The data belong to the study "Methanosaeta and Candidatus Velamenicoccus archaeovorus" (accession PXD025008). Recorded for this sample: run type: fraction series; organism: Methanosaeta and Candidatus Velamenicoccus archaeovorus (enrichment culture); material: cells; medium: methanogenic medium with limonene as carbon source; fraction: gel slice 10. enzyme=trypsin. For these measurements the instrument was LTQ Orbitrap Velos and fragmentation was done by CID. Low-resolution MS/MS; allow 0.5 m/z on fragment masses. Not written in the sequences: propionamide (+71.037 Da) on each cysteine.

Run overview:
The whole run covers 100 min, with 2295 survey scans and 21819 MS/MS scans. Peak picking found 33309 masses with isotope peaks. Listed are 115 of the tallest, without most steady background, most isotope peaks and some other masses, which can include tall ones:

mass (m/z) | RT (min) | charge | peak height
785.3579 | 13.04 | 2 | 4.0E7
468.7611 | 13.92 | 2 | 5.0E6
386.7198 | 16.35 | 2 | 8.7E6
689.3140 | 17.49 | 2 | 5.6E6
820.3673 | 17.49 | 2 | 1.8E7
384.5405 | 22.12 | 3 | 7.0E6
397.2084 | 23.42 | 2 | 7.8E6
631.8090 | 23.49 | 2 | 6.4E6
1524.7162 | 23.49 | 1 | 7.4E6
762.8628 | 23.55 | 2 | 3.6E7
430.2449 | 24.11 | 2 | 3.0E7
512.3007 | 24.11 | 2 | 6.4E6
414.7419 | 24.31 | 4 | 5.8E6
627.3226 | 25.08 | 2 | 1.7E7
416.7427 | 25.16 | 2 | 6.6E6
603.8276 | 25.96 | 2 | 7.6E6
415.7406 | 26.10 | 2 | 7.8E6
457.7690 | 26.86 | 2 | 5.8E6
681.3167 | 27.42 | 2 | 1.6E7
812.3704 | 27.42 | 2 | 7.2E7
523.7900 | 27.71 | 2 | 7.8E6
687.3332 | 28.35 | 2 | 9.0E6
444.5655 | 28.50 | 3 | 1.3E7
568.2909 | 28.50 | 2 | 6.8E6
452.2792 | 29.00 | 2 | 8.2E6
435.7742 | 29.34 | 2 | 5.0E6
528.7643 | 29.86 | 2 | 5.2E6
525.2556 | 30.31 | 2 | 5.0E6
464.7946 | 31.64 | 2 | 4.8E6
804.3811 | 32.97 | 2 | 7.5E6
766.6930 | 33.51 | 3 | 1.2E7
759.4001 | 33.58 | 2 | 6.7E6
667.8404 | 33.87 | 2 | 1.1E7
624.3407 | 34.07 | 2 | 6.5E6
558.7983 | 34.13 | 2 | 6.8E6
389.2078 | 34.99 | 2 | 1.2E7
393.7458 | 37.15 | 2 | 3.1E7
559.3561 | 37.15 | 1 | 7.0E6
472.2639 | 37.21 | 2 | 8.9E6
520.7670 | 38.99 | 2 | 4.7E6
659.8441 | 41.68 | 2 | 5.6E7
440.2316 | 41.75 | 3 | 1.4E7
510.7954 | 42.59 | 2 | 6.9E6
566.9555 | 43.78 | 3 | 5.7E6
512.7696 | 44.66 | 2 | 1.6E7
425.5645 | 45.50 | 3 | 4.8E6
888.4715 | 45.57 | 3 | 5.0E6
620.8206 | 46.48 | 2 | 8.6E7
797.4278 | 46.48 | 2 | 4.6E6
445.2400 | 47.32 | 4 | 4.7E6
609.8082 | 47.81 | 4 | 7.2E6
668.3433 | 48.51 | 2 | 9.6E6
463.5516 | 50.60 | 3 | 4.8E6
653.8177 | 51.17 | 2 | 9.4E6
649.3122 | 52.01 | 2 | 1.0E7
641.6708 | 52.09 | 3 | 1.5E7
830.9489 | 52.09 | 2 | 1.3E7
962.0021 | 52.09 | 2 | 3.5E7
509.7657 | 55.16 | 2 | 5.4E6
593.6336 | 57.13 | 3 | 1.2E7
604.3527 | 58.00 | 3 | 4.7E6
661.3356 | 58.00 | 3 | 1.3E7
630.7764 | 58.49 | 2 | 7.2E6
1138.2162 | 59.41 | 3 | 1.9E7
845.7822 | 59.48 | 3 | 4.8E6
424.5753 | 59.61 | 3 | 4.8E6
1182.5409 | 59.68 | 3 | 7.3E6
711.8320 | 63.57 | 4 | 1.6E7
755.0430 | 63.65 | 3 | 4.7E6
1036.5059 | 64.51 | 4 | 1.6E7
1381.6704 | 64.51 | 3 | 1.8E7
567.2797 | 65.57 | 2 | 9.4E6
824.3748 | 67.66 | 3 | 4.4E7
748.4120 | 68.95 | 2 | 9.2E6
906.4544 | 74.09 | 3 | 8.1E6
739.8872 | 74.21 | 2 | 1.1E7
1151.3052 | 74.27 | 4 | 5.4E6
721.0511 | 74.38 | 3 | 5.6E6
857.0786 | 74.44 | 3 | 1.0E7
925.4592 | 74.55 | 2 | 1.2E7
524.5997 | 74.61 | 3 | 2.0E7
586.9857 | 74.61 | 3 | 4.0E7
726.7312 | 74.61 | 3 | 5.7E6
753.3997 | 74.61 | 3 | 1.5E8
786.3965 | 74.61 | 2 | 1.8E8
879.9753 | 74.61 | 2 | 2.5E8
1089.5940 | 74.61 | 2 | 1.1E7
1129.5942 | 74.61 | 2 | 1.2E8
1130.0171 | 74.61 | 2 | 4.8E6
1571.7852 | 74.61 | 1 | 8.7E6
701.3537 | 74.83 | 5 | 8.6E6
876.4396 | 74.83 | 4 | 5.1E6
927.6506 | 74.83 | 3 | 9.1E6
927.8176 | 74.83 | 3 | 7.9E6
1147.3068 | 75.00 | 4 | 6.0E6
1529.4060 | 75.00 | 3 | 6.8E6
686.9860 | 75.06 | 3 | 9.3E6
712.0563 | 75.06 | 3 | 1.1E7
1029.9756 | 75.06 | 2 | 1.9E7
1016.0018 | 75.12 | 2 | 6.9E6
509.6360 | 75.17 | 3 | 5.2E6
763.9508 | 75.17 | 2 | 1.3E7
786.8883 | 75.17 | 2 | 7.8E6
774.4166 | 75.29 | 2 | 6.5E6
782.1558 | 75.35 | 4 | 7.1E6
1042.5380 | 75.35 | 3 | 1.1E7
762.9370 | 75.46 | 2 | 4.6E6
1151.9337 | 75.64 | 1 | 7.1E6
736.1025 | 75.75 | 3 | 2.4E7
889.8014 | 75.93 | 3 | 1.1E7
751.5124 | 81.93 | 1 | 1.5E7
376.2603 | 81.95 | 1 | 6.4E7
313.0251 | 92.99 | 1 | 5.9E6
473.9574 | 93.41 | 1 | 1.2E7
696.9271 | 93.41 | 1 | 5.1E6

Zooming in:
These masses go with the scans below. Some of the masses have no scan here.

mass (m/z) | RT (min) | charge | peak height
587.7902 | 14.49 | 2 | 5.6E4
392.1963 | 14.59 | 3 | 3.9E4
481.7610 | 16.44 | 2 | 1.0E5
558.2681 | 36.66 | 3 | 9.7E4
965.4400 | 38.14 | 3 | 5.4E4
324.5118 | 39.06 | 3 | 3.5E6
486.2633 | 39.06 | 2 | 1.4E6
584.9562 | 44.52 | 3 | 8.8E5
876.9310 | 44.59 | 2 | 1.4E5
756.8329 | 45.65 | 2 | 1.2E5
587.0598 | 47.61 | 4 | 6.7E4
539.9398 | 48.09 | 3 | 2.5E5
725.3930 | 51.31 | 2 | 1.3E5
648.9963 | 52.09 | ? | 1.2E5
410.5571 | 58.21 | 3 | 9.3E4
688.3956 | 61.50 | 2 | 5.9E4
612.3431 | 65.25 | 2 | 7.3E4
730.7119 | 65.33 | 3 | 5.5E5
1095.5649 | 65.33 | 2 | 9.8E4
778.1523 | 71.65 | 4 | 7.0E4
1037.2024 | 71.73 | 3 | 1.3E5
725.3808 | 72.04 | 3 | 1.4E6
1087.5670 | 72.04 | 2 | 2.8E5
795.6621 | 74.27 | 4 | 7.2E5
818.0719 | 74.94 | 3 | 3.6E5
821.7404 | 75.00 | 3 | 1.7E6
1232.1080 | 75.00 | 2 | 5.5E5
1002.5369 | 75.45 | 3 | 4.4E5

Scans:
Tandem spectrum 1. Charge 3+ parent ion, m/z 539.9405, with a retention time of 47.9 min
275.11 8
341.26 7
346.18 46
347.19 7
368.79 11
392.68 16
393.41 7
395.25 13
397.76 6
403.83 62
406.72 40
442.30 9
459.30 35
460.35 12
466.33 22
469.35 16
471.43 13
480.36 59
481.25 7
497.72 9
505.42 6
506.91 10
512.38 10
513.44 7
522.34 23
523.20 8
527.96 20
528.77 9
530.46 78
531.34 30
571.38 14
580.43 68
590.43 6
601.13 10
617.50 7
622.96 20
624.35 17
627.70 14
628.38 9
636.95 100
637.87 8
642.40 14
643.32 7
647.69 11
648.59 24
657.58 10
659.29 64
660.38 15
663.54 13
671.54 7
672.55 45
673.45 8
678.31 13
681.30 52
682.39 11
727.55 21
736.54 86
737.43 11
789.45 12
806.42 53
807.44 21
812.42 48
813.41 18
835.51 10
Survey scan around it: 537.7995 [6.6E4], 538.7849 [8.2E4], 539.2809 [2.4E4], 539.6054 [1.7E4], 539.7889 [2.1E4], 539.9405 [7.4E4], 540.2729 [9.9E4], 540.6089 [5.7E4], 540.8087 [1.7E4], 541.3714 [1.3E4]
Best hit: THSGVAAGMFEALAQK
Posterior probability: 99%
Not ruled out: none in contention
Explained peaks:
  636.95 b13²⁺
  736.54 b15²⁺
  530.46 y5
  580.43 b12²⁺
  659.29 y6
  403.83 y7²⁺
  480.36 b10²⁺
  806.42 y7
  681.30 b8
  812.42 b9
  346.18 y3
  672.55 b14²⁺
  406.72 b9²⁺
  459.30 y4
  531.34 y5 M+1
  807.44 y7 M+1
  813.41 b9 M+1
  624.35 b7
  469.35 y8²⁺
  660.38 y6 M+1
  571.38 b12-H2O²⁺
  789.45 y7-NH3
  460.35 y4 M+1
  682.39 b8 M+1
  442.30 y4-NH3
  497.72 y9²⁺
  275.11 y2
  341.26 b8²⁺
  397.76 b9-H2O²⁺

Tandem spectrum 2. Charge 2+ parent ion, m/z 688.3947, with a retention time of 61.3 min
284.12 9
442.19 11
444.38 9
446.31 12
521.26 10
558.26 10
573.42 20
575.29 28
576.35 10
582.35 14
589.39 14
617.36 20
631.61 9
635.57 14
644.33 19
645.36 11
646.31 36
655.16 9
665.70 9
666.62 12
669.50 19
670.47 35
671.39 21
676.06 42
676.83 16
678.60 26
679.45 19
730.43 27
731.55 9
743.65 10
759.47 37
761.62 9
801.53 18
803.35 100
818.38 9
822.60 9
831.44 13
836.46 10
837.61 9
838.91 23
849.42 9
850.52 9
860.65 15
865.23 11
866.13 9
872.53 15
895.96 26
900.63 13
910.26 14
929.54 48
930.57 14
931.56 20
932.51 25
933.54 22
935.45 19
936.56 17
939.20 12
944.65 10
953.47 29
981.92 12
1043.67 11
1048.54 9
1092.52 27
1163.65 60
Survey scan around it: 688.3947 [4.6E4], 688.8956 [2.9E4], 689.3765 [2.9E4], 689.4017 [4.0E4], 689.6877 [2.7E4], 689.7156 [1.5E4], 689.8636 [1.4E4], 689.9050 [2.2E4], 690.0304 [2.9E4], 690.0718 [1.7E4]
Best hit: IVAYGLIAEIGEK
Posterior probability: 99%
Not ruled out: none in contention
Explained peaks:
  1163.65 y11
  929.54 y9
  759.47 y7
  646.31 y6
  575.29 y5
  730.43 b7
  1092.52 y10
  617.36 b6
  801.53 b8
  872.53 y8
  589.39 a6
  582.35 y11²⁺
  446.31 y4
  1043.67 b10
  576.35 y5 M+1
  558.26 y5-NH3
  284.12 b3
  731.55 b7 M+1

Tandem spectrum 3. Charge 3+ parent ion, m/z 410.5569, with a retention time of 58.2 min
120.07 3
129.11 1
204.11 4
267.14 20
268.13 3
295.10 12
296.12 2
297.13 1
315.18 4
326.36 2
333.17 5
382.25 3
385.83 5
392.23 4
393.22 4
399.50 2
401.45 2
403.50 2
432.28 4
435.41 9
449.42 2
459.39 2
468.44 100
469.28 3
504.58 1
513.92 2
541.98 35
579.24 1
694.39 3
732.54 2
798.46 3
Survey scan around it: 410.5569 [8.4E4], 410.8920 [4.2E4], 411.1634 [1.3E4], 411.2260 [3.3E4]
Best hit: FFLKDFVEGK
Posterior probability: 99%
Not ruled out: none in contention
Explained peaks:
  468.44 y8²⁺
  541.98 y9²⁺
  267.14 a2
  295.10 b2
  333.17 y3
  204.11 y2
  432.28 y4
  315.18 y3-H2O
  694.39 y6
  798.46 b6
  449.42 b7²⁺
  513.92 b8²⁺
  459.39 y8-H2O²⁺

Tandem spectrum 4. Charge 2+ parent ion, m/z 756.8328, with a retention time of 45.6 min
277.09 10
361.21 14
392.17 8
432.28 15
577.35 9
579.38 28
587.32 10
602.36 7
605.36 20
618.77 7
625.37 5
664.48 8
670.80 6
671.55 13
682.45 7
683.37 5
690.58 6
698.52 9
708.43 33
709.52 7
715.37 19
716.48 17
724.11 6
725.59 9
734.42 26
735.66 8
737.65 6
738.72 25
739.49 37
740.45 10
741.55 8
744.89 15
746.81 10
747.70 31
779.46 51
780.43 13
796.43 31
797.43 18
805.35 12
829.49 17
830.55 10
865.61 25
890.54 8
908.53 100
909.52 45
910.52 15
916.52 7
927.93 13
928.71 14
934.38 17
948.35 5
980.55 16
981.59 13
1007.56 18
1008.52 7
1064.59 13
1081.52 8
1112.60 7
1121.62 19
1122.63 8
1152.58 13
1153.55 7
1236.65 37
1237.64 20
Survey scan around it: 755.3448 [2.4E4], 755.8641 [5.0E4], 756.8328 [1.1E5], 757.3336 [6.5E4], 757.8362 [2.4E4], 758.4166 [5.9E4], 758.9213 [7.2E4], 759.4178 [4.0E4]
Best hit: FEDGGVEAEFAGER
Posterior probability: 99%
Not ruled out: none in contention
Explained peaks:
  908.53 y8
  779.46 y7
  909.52 y8 M+1
  1236.65 y12
  708.43 y6
  747.70 parent-H2O²⁺
  579.38 y5
  734.42 b7
  605.36 b6
  1237.64 y12 M+1
  1121.62 y11
  1007.56 y9
  934.38 b9
  432.28 y4
  361.21 y3
  1064.59 y10
  1152.58 b11
  780.43 y7 M+1
  805.35 b8
  587.32 b6-H2O
  277.09 b2
  577.35 a6
  1122.63 y11 M+1
  1081.52 b10
  890.54 y8-H2O
  392.17 b3
  1008.52 y9 M+1
  916.52 b9-H2O
  709.52 y6 M+1
  1153.55 b11 M+1

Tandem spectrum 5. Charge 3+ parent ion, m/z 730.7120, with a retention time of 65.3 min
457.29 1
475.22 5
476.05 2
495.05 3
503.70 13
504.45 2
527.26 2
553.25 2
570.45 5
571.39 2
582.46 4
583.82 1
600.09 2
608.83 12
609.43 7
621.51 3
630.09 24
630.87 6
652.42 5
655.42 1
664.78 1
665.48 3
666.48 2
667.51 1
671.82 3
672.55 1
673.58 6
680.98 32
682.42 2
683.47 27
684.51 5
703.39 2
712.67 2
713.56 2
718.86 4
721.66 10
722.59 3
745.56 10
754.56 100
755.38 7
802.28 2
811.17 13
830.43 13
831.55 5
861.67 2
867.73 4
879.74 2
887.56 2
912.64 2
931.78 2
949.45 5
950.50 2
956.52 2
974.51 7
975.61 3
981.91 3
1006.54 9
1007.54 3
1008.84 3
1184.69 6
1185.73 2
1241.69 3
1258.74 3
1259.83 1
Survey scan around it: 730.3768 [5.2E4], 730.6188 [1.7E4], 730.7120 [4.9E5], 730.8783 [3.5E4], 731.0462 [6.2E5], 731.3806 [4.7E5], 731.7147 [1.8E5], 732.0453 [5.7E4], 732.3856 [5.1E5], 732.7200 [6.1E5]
Best hit: AGVTQIIFGSPLGPDM[Oxidation]TNSIR
Posterior probability: 99%
Not ruled out: none in contention
Explained peaks:
  754.56 y14²⁺
  680.98 y13²⁺
  683.47 b7
  830.43 b8
  503.70 y9²⁺
  811.17 y15²⁺
  608.83 y11²⁺
  745.56 y14-H2O²⁺
  1006.54 y9
  974.51 b10
  1184.69 b12
  652.42 y12²⁺
  684.51 b7 M+1
  570.45 b6
  475.22 y8²⁺
  831.55 b8 M+1
  949.45 y8
  1007.54 y9 M+1
  665.48 b7-H2O
  621.51 b13²⁺
  975.61 b10 M+1
  1241.69 b13
  956.52 b10-H2O
  1185.73 b12 M+1
  950.50 y8 M+1
  887.56 b9
  571.39 b6 M+1
  457.29 b5

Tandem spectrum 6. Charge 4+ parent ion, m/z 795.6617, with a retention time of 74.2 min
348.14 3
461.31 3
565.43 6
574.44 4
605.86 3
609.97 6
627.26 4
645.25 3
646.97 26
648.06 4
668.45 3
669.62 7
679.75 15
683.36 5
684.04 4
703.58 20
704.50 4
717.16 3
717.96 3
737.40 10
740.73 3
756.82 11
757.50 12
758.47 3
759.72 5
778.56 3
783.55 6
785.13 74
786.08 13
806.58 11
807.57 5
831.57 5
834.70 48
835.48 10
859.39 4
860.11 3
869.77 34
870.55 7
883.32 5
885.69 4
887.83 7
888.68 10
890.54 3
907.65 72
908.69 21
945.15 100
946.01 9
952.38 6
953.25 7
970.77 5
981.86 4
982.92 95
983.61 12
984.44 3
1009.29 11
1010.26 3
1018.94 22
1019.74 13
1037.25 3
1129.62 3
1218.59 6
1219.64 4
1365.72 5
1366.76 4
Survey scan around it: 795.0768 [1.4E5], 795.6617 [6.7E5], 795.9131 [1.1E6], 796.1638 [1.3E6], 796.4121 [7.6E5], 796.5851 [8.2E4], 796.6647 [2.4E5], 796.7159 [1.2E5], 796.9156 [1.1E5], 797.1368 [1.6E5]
Best hit: AYILLDQSADKFFVYLYPQNESADLKK
Posterior probability: 99%
Not ruled out: none in contention
Explained peaks:
  982.92 y25³⁺
  785.13 y13²⁺
  834.70 y14²⁺
  869.77 y22³⁺
  646.97 y11²⁺
  703.58 y12²⁺
  756.82 b13²⁺
  806.58 b14²⁺
  565.43 y10²⁺
  609.97 b11²⁺
  1218.59 b11
  1365.72 b12
  683.36 b12²⁺
  1219.64 b11 M+1
  1366.76 b12 M+1
  461.31 b4
  348.14 b3

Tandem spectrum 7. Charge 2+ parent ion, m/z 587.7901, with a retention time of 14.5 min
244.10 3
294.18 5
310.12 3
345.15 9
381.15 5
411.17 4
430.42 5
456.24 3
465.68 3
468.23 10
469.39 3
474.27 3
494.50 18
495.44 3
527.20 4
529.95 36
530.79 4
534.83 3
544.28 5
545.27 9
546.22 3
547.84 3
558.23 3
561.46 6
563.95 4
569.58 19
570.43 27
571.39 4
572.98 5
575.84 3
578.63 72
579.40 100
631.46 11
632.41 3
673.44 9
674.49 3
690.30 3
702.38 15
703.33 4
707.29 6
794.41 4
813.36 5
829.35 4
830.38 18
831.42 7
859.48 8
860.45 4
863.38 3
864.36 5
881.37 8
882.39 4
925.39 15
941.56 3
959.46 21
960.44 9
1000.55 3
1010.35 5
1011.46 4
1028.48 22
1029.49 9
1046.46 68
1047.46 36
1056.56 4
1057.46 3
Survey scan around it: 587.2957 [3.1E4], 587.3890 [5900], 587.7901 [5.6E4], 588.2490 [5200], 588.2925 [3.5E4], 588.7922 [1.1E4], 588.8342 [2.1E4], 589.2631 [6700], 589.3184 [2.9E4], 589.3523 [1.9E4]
Best hit: KSEQAYSSFK
Posterior probability: 99%
Not ruled out: none in contention
Explained peaks:
  578.63 parent-H2O²⁺
  1046.46 y9
  1047.46 y9 M+1
  1028.48 b9
  959.46 y8
  830.38 y7
  702.38 y6
  631.46 y5
  468.23 y4
  960.44 y8 M+1
  1029.49 b9 M+1
  345.15 b3
  881.37 b8
  831.42 y7 M+1
  707.29 b6
  381.15 y3
  294.18 y2
  544.28 b5
  813.36 y7-NH3
  864.36 b8-NH3
  1010.35 b9-H2O
  703.33 y6 M+1
  794.41 b7
  527.20 b5-NH3
  882.39 b8 M+1
  456.24 b4-NH3
  863.38 b8-H2O
  632.41 y5 M+1
  469.39 y4 M+1
  690.30 b6-NH3

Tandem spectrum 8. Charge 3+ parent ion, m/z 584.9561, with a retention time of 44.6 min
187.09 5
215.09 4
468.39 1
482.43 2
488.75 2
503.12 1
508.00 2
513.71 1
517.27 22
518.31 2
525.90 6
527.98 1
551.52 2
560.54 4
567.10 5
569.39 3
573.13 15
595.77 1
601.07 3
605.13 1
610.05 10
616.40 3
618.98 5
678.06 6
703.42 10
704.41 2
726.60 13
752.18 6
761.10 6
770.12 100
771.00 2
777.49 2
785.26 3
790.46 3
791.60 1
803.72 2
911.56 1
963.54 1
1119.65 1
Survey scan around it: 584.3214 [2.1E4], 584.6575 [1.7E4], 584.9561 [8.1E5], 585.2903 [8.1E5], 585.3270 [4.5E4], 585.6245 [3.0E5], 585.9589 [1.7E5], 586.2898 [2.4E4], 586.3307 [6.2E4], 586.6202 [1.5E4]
Best hit: DVSPHLQWSSVPDGTK
Posterior probability: 99%
Not ruled out: none in contention
Explained peaks:
  770.12 y14²⁺
  517.27 y5
  726.60 y13²⁺
  703.42 y7
  525.90 b9²⁺
  678.06 y12²⁺
  761.10 y14-H2O²⁺
  618.98 b11²⁺
  187.09 a2
  560.54 b10-H2O²⁺
  215.09 b2
  790.46 y8
  569.39 b10²⁺
  616.40 y6
  777.49 b7
  482.43 b8²⁺
  704.41 y7 M+1
  963.54 b8
  791.60 y8 M+1

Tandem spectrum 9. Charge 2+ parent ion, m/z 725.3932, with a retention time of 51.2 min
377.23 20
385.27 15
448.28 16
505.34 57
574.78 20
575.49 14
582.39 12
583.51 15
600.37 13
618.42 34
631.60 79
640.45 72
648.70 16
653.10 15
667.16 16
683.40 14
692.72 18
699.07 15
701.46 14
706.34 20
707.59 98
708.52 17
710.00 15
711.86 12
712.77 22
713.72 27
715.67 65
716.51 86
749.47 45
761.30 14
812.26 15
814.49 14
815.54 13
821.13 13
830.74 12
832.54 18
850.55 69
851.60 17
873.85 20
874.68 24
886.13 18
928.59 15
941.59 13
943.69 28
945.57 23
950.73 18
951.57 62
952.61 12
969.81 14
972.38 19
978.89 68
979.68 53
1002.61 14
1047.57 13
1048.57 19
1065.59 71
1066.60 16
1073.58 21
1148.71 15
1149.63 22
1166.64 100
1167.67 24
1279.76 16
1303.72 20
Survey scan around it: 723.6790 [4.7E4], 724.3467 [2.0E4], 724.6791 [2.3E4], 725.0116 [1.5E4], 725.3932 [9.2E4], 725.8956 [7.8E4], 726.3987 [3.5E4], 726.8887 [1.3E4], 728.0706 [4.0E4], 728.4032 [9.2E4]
Best hit: no reliable match

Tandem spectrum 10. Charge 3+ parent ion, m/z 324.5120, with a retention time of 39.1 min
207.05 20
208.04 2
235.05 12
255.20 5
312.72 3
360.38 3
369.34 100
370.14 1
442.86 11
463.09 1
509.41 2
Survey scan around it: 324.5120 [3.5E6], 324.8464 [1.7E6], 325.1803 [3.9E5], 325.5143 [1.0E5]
Best hit: SFIDSFKK
Posterior probability: 99%
Not ruled out: none in contention
Explained peaks:
  369.34 y6²⁺
  207.05 a2
  235.05 b2
  442.86 y7²⁺
  255.20 y4²⁺
  312.72 y5²⁺
  360.38 y6-H2O²⁺
  463.09 b4

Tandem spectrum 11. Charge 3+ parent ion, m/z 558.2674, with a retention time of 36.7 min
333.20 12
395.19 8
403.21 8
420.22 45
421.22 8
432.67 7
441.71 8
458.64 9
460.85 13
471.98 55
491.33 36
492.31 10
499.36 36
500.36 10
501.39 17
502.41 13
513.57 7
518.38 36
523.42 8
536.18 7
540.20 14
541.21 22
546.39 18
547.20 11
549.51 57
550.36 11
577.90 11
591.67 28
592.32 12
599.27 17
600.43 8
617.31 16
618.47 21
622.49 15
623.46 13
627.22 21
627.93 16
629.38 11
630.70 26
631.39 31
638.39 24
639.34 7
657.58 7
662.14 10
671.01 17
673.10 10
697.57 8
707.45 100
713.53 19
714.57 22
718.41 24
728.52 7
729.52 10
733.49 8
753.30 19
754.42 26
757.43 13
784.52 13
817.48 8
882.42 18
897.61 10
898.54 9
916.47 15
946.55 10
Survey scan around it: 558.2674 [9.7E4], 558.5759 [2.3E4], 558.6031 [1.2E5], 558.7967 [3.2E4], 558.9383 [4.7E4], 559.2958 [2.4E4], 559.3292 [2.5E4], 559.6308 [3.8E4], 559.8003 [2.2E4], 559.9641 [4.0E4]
Best hit: KDSGLGAQYDFASASR
Posterior probability: 99%
Not ruled out: none in contention
Explained peaks:
  420.22 y4
  518.38 b10²⁺
  491.33 y5
  638.39 y6
  753.30 y7
  501.39 b5
  671.01 b13²⁺
  916.47 y8
  757.43 b8
  460.85 b9²⁺
  333.20 y3
  629.38 b7
  492.31 y5 M+1
  421.22 y4 M+1
  403.21 y4-NH3
  697.57 b14-H2O²⁺
  639.34 y6 M+1

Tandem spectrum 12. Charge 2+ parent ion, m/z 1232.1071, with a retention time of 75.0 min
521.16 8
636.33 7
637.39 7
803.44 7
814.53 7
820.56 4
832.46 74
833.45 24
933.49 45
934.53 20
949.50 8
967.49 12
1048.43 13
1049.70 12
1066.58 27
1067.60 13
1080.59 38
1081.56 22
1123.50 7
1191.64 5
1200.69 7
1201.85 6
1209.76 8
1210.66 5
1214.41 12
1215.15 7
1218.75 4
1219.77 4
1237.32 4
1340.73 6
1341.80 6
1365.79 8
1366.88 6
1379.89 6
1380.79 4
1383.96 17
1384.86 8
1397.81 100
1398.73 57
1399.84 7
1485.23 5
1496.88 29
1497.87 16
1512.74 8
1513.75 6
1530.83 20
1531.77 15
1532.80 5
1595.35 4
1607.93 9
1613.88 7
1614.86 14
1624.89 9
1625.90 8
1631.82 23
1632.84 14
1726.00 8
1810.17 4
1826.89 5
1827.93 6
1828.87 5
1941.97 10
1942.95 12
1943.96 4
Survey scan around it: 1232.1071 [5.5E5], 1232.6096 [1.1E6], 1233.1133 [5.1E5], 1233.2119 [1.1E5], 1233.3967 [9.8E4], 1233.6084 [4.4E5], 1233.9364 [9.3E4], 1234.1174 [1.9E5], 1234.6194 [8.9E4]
Best hit: FAGFVDTTQVGLFFTPVDEGSTK
Posterior probability: 99%
Not ruled out: none in contention
Explained peaks:
  1397.81 y13
  832.46 y8
  1398.73 y13 M+1
  933.49 y9
  1080.59 y10
  1496.88 y14
  1066.58 b10
  833.45 y8 M+1
  1631.82 b15
  1081.56 y10 M+1
  1530.83 b14
  934.53 y9 M+1
  1497.87 y14 M+1
  1531.77 b14 M+1
  1632.84 b15 M+1
  1614.86 b15-NH3
  1048.43 b10-H2O
  1067.60 b10 M+1
  967.49 b9
  1941.97 y18
  1607.93 y15-NH3
  1624.89 y15
  949.50 b9-H2O
  1726.00 y16
  521.16 y5
  1512.74 b14-H2O
  1365.79 b13-H2O
  1625.90 y15 M+1
  814.53 y8-H2O
  637.39 b6
  1613.88 b15-H2O
  636.33 y6
  1123.50 b11
  1366.88 b13-H2O M+1
  1340.73 y12
  1826.89 y17
  1219.77 b12-NH3
  1218.75 b12-H2O

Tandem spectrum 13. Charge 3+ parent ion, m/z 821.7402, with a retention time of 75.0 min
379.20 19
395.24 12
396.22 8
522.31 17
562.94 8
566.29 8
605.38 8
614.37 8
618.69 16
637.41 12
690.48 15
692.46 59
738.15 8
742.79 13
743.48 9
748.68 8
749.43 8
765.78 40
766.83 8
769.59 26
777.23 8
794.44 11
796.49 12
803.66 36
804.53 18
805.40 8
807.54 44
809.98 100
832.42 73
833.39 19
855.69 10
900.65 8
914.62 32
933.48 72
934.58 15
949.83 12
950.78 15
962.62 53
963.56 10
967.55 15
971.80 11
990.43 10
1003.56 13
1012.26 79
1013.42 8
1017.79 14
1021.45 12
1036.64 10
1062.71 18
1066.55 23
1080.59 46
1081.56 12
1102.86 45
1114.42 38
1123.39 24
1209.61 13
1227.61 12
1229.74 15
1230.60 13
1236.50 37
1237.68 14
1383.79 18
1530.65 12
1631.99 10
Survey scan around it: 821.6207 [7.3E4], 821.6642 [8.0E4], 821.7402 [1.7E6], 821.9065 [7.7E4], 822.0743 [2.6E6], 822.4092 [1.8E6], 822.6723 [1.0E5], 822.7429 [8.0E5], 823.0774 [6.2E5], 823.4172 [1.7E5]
The same neutral mass as scan 12, at another charge and at about the same time. The peaks in common include scan 12's b6, b9, b10, b14, y8, y9 and y10.
Best hit: FAGFVDTTQVGLFFTPVDEGSTK
Posterior probability: 99%
Not ruled out: none in contention
Explained peaks:
  1012.26 y19-H2O²⁺
  832.42 y8
  933.48 y9
  692.46 b13²⁺
  962.62 y18-H2O²⁺
  1080.59 y10
  807.54 b15-H2O²⁺
  765.78 b14²⁺
  1236.50 b12
  914.62 b17²⁺
  1066.55 b10
  833.39 y8 M+1
  1383.79 b13
  522.31 b5
  618.69 b12²⁺
  934.58 y9 M+1
  967.55 b9
  690.48 y13-H2O²⁺
  1237.68 b12 M+1
  1209.61 y11-H2O
  1021.45 y19²⁺
  1227.61 y11
  637.41 b6
  395.24 a4
  1081.56 y10 M+1
  1530.65 b14
  971.80 y18²⁺ or b18²⁺
  1036.64 b19²⁺
  605.38 y11-H2O²⁺
  614.37 y11²⁺

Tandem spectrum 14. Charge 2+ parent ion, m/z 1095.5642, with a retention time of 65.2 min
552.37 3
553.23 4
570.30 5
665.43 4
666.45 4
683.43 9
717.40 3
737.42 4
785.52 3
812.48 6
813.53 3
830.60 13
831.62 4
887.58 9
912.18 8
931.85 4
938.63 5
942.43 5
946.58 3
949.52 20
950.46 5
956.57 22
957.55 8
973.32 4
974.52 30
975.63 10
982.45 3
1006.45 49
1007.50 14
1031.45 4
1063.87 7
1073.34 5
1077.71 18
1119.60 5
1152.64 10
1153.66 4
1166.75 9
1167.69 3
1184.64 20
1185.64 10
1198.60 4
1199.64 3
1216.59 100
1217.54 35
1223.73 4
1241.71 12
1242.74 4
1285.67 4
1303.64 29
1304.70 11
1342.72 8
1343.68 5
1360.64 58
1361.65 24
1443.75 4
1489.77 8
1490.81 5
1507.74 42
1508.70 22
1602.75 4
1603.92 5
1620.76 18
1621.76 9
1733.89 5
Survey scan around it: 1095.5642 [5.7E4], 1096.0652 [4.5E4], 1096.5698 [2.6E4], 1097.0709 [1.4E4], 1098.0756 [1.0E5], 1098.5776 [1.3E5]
Same neutral mass as scan 5, at another charge and at about the same time. Recurring here: scan 5's b7, b8, b9, b10, b12, b13, y8 and y9.
Best hit: AGVTQIIFGSPLGPDM[Oxidation]TNSIR
Posterior probability: 99%
Not ruled out: none in contention
Explained peaks:
  1216.59 y11
  1360.64 y13
  1006.45 y9
  1507.74 y14
  1217.54 y11 M+1
  974.52 b10
  1303.64 y12
  1361.65 y13 M+1
  956.57 b10-H2O
  1508.70 y14 M+1
  949.52 y8
  1184.64 b12
  1620.76 y15
  1007.50 y9 M+1
  830.60 b8
  1241.71 b13
  1304.70 y12 M+1
  975.63 b10 M+1
  1185.64 b12 M+1
  1166.75 b12-H2O
  1621.76 y15 M+1
  683.43 b7
  887.58 b9
  1489.77 y14-H2O
  1342.72 y13-H2O
  812.48 b8-H2O
  570.30 b6
  1733.89 y16
  950.46 y8 M+1
  1119.60 y10
  1490.81 y14-H2O M+1
  1223.73 b13-H2O
  1285.67 y12-H2O
  737.42 y6
  665.43 b7-H2O
  1602.75 y15-H2O
  1198.60 y11-H2O
  1242.74 b13 M+1
  831.62 b8 M+1
  1031.45 y19²⁺
  553.23 b6-NH3
  946.58 a10
  552.37 b6-H2O

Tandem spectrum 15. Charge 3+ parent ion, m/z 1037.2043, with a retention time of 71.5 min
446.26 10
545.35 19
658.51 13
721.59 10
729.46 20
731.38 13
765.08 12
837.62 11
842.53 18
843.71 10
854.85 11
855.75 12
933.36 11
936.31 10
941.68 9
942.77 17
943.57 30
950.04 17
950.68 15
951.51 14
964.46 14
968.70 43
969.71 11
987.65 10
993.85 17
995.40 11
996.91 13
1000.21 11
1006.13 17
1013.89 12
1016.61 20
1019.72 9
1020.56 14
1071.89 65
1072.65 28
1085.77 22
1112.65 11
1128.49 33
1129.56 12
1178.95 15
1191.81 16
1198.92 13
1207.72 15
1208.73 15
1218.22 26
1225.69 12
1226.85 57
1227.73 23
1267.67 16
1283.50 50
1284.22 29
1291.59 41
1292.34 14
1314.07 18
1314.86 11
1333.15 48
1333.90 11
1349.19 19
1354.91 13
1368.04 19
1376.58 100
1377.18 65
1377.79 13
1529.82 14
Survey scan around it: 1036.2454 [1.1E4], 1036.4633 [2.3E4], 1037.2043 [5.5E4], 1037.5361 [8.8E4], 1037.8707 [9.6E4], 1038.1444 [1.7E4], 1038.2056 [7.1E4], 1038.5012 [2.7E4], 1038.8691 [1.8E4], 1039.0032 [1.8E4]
Best hit: AITENPQTISGIQDLSQDQEVIAIVSDPK
Posterior probability: 99%
Not ruled out: none in contention
Explained peaks:
  1376.58 b26²⁺
  1071.89 y20²⁺
  1226.85 b23²⁺
  1283.50 b24²⁺
  1333.15 b25²⁺
  968.70 b9
  1291.59 y24²⁺
  1128.49 y21²⁺
  729.46 y7
  545.35 y5
  842.53 y8
  1207.72 b12-H2O
  1178.95 y22²⁺
  1208.73 b12-H2O M+1
  1020.56 b19²⁺
  658.51 y6
  1225.69 b12
  765.08 y14²⁺
  1112.65 b11
  969.71 b9 M+1
  843.71 y8 M+1
  721.59 y13²⁺
  446.26 y4
  941.68 y9

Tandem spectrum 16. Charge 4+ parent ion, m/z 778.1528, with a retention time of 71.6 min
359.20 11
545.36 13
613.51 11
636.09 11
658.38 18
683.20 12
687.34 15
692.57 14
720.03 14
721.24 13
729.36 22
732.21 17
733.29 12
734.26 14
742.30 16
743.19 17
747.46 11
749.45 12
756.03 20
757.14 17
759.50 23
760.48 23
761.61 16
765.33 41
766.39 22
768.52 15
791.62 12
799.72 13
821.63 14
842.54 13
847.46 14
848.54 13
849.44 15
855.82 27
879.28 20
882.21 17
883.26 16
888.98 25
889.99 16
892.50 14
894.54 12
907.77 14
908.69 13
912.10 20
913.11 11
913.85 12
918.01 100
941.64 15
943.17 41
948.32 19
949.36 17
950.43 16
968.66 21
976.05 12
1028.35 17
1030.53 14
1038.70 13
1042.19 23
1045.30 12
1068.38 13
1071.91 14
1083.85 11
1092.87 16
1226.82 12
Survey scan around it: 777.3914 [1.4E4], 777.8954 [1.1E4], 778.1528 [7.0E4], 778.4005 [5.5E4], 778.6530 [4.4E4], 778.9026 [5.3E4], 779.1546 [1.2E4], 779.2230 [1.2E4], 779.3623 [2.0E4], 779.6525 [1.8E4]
The same neutral mass as scan 15, at another charge and at about the same time. The peaks in common include that scan's b23²⁺, y5, y6, y7, y8, y9, y14²⁺ and y20²⁺.
Best hit: AITENPQTISGIQDLSQDQEVIAIVSDPK
Posterior probability: 99%
Not ruled out: none in contention
Explained peaks:
  943.17 y17²⁺
  765.33 y14²⁺
  729.36 y7
  968.66 b9
  879.28 y16²⁺
  658.38 y6
  1028.35 y19²⁺
  941.64 y9
  821.63 y15²⁺
  1071.91 y20²⁺
  545.36 y5
  842.54 y8
  1226.82 b23²⁺
  791.62 b15²⁺
  359.20 y3

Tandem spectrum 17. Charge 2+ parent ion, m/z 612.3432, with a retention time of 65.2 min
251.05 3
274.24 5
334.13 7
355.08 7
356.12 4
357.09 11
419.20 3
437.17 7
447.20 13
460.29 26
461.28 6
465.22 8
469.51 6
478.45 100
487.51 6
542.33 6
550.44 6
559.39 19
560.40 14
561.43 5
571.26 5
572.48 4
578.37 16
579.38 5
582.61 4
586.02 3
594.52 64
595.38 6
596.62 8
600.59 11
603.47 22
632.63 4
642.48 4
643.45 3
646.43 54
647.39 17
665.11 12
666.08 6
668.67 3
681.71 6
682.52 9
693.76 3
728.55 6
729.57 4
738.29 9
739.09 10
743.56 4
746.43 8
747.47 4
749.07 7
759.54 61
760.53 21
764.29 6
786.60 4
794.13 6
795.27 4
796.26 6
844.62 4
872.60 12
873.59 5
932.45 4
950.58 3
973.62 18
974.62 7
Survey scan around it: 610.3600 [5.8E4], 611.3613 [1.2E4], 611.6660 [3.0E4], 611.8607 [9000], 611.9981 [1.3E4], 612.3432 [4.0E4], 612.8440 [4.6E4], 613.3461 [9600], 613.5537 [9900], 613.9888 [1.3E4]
Best hit: YSTILSVWVR
Posterior probability: 99%
Not ruled out: none in contention
Explained peaks:
  478.45 y8-H2O²⁺
  759.54 y6
  646.43 y5
  460.29 y3
  603.47 parent-H2O²⁺
  760.53 y6 M+1
  559.39 y4
  973.62 y8
  578.37 b5
  447.20 b4-H2O
  872.60 y7
  465.22 b4
  746.43 b7-H2O
  334.13 b3-H2O
  974.62 y8 M+1
  461.28 y3 M+1
  542.33 y4-NH3
  873.59 y7 M+1
  579.38 b5 M+1
  274.24 y2
  932.45 b8-H2O
  747.47 b7-H2O M+1
  950.58 b8

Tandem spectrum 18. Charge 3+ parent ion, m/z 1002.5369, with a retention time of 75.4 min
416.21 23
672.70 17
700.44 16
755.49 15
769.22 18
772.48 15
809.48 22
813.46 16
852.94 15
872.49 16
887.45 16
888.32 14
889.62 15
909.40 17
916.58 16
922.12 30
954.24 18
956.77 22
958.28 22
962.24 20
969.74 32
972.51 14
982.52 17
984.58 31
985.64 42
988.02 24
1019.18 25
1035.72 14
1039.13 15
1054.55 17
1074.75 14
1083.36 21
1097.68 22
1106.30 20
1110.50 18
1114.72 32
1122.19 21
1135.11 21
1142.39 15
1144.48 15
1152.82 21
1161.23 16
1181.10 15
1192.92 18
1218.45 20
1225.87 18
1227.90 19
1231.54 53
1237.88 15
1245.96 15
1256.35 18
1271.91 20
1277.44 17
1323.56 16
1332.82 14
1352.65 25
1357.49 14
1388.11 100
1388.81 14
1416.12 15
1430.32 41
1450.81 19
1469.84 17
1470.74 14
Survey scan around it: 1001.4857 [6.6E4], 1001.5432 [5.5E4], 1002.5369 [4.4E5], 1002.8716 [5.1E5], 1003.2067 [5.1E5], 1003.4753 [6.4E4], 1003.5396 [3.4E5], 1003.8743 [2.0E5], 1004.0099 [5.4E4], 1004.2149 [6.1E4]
Best hit: ELTGLADLGVNPGMTPVILINDQVELAGR
Posterior probability: 90%
Not ruled out: none in contention
Explained peaks:
  1388.11 b27²⁺
  1231.54 b24²⁺
  969.74 b10
  1114.72 y10
  984.58 y9-NH3
  1019.18 y19²⁺
  1352.65 b26²⁺
  416.21 y4
  962.24 y18²⁺
  1227.90 y11
  769.22 y14²⁺
  1469.84 b15
  700.44 b7
  887.45 y8
  813.46 b8
  1237.88 b13 or y24-H2O²⁺
  755.49 y7-NH3
  772.48 y7
  1470.74 b15 M+1

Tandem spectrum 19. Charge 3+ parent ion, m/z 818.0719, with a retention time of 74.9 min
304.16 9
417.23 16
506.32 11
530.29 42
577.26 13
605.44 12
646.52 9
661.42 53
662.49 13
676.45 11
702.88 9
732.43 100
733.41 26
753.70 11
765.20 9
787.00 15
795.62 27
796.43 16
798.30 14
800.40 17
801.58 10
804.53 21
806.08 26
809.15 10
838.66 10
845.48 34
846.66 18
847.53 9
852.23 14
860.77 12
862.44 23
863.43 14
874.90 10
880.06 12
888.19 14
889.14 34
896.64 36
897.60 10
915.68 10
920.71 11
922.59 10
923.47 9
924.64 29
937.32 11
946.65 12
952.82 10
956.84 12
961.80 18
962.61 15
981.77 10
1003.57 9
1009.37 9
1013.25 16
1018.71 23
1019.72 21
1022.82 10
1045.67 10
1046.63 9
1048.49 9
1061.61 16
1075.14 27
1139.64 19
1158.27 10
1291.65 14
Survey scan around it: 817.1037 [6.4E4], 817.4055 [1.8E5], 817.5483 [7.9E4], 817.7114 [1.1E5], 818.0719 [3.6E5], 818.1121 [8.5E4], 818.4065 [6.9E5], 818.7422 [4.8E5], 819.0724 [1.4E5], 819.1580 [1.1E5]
Best hit: VKDYVAWGEIDDDTLAMLLER
Posterior probability: 99%
Not ruled out: none in contention
Explained peaks:
  732.43 y6
  661.42 y5
  530.29 y4
  896.64 b16²⁺
  845.48 y7
  889.14 y15²⁺
  924.64 y16²⁺
  1075.14 b19²⁺
  733.41 y6 M+1
  1018.71 b18²⁺
  862.44 b7
  804.53 b14²⁺
  1139.64 b20²⁺
  846.66 y7 M+1
  1061.61 y9
  417.23 y3
  1291.65 y11
  863.43 b7 M+1
  662.49 y5 M+1
  605.44 b5
  946.65 y8
  676.45 b6
  506.32 b4
  646.52 y11²⁺
  1048.49 b9
  702.88 y12²⁺
  304.16 y2

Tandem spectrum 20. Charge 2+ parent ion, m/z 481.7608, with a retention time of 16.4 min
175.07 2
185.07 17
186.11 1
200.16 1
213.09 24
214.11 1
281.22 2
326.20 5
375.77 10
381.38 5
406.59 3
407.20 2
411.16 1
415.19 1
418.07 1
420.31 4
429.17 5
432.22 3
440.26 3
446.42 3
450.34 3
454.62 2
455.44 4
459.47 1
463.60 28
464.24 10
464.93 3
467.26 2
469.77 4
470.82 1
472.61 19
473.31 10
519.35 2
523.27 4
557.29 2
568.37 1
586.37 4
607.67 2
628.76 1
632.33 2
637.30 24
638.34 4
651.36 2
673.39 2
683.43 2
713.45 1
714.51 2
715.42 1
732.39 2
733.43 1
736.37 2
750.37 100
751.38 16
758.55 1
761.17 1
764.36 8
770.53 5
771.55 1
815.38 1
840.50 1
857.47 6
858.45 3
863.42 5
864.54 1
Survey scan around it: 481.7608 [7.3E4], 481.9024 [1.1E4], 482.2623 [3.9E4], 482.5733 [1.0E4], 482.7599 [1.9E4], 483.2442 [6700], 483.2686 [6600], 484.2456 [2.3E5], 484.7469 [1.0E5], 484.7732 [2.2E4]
Best hit: VLLNKDSSS
Posterior probability: 99%
Not ruled out: none in contention
Explained peaks:
  750.37 y7
  637.30 y6
  213.09 b2
  472.61 parent-H2O²⁺
  185.07 a2
  751.38 y7 M+1
  375.77 y7²⁺
  857.47 b8
  770.53 b7
  326.20 b3
  863.42 y8
  638.34 y6 M+1
  523.27 y5
  432.22 y8²⁺
  440.26 b4
  858.45 b8 M+1
  732.39 y7-H2O
  864.54 y8 M+1
  771.55 b7 M+1

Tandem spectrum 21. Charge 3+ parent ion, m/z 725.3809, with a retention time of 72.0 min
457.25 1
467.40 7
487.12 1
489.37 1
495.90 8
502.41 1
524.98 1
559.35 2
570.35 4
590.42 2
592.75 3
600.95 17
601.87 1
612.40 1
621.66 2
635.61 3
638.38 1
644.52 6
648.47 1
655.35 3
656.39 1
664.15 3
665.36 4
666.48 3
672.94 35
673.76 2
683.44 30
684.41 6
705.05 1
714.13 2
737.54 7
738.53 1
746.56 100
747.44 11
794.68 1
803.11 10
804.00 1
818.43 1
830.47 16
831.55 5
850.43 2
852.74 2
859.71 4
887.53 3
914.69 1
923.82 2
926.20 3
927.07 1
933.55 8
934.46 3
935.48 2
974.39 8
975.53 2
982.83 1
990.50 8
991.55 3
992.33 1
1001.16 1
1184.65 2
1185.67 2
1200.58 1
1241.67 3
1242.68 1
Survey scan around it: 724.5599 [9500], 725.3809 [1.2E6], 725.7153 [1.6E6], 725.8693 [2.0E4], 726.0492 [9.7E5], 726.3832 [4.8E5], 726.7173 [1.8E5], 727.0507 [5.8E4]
Against scan 14, this peptide measures about 15.99 Da lighter. Shared peaks include scan 14's b6, b7, b8, b9, b12 and b13. Shifted by that mass: that scan's y8 to 933.55, y9 to 990.50.
Best hit: AGVTQIIFGSPLGPDMTNSIR
Posterior probability: 99%
Not ruled out: none in contention
Explained peaks:
  746.56 y14²⁺
  672.94 y13²⁺
  683.44 b7
  600.95 y11²⁺
  830.47 b8
  803.11 y15²⁺
  974.39 y18²⁺ or b10
  990.50 y9
  933.55 y8
  495.90 y9²⁺
  467.40 y8²⁺
  684.41 b7 M+1
  644.52 y12²⁺
  831.55 b8 M+1
  665.36 b7-H2O
  859.71 y16²⁺
  570.35 b6
  934.46 y8 M+1
  887.53 b9
  1241.67 b13
  1184.65 b12
  590.42 y5
  1185.67 b12 M+1
  1242.68 b13 M+1

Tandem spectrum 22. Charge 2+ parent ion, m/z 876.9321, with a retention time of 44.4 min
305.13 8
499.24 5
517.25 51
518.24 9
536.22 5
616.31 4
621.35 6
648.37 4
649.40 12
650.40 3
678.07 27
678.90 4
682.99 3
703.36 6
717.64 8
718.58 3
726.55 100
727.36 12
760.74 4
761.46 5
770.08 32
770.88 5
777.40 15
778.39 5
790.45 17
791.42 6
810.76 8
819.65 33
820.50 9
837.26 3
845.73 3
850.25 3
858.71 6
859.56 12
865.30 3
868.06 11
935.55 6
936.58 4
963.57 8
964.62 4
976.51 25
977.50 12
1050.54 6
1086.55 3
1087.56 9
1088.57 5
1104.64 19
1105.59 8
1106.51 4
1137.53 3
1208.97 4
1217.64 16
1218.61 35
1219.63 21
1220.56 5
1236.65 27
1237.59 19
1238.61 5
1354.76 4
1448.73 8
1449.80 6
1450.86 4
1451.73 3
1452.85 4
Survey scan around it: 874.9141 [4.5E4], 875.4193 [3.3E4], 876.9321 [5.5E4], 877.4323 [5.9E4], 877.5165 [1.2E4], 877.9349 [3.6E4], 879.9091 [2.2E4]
The same neutral mass as scan 8, at another charge and at about the same time. Recurring here: that scan's b8, y5, y6, y7, y8, y12²⁺, y13²⁺ and y14²⁺.
Best hit: DVSPHLQWSSVPDGTK
Posterior probability: 99%
Not ruled out: none in contention
Explained peaks:
  726.55 y13²⁺
  517.25 y5
  1218.61 b11-H2O
  819.65 y15²⁺
  770.08 y14²⁺
  678.07 y12²⁺
  1236.65 b11
  976.51 y9
  1104.64 y10
  1237.59 b11 M+1
  790.45 y8
  1217.64 y11
  777.40 b7
  649.40 b6
  977.50 y9 M+1
  868.06 parent-H2O²⁺
  1087.56 y10-NH3
  963.57 b8
  717.64 y13-H2O²⁺
  305.13 y3
  1448.73 b13
  1105.59 y10 M+1
  703.36 y7
  935.55 a8
  621.35 a6
  791.42 y8 M+1
  1449.80 b13 M+1
  1050.54 b9
  536.22 b5
  499.24 y5-H2O
  778.39 b7 M+1
  1088.57 y10-NH3 M+1
  1354.76 y12
  964.62 b8 M+1
  616.31 y6
  1137.53 b10
  650.40 b6 M+1
  1086.55 y10-H2O

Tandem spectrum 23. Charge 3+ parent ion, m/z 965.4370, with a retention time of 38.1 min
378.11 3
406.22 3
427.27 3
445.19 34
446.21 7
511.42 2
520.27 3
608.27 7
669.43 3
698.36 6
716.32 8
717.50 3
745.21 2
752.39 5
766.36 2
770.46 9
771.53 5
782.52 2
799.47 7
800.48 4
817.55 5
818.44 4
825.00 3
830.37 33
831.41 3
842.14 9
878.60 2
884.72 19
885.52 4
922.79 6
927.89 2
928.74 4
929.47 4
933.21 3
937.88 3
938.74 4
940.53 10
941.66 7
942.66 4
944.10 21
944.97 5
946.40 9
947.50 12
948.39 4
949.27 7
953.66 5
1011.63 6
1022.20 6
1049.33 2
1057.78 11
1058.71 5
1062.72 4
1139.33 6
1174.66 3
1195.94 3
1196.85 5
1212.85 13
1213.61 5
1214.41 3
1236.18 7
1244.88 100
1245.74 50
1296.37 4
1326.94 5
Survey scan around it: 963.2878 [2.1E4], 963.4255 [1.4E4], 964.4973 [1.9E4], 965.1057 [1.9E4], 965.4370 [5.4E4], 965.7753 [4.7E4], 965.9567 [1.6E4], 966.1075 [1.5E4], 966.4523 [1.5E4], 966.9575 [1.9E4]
Best hit: none found

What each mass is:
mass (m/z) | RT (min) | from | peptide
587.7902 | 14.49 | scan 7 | KSEQAYSSFK
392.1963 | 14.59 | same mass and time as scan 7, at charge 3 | KSEQAYSSFK
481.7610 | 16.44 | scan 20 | VLLNKDSSS
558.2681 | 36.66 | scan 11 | KDSGLGAQYDFASASR
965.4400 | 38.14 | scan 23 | unassigned
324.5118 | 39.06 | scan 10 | SFIDSFKK
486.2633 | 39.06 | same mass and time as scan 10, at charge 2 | SFIDSFKK
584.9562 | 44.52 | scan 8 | DVSPHLQWSSVPDGTK
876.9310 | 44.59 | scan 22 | DVSPHLQWSSVPDGTK
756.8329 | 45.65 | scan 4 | FEDGGVEAEFAGER
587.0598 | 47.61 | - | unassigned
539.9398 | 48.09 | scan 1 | THSGVAAGMFEALAQK
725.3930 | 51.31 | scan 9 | unassigned
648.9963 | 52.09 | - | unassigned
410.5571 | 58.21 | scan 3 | FFLKDFVEGK
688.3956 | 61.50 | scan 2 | IVAYGLIAEIGEK
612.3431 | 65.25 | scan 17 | YSTILSVWVR
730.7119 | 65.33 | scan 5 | AGVTQIIFGSPLGPDM[Oxidation]TNSIR
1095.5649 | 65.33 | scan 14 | AGVTQIIFGSPLGPDM[Oxidation]TNSIR
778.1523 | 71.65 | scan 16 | AITENPQTISGIQDLSQDQEVIAIVSDPK
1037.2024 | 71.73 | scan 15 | AITENPQTISGIQDLSQDQEVIAIVSDPK
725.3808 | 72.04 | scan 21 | AGVTQIIFGSPLGPDMTNSIR
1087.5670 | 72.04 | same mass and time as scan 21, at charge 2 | AGVTQIIFGSPLGPDMTNSIR
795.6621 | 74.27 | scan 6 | AYILLDQSADKFFVYLYPQNESADLKK
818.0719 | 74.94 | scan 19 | VKDYVAWGEIDDDTLAMLLER
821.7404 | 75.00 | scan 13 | FAGFVDTTQVGLFFTPVDEGSTK
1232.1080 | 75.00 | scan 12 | FAGFVDTTQVGLFFTPVDEGSTK
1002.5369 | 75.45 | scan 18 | ELTGLADLGVNPGMTPVILINDQVELAGR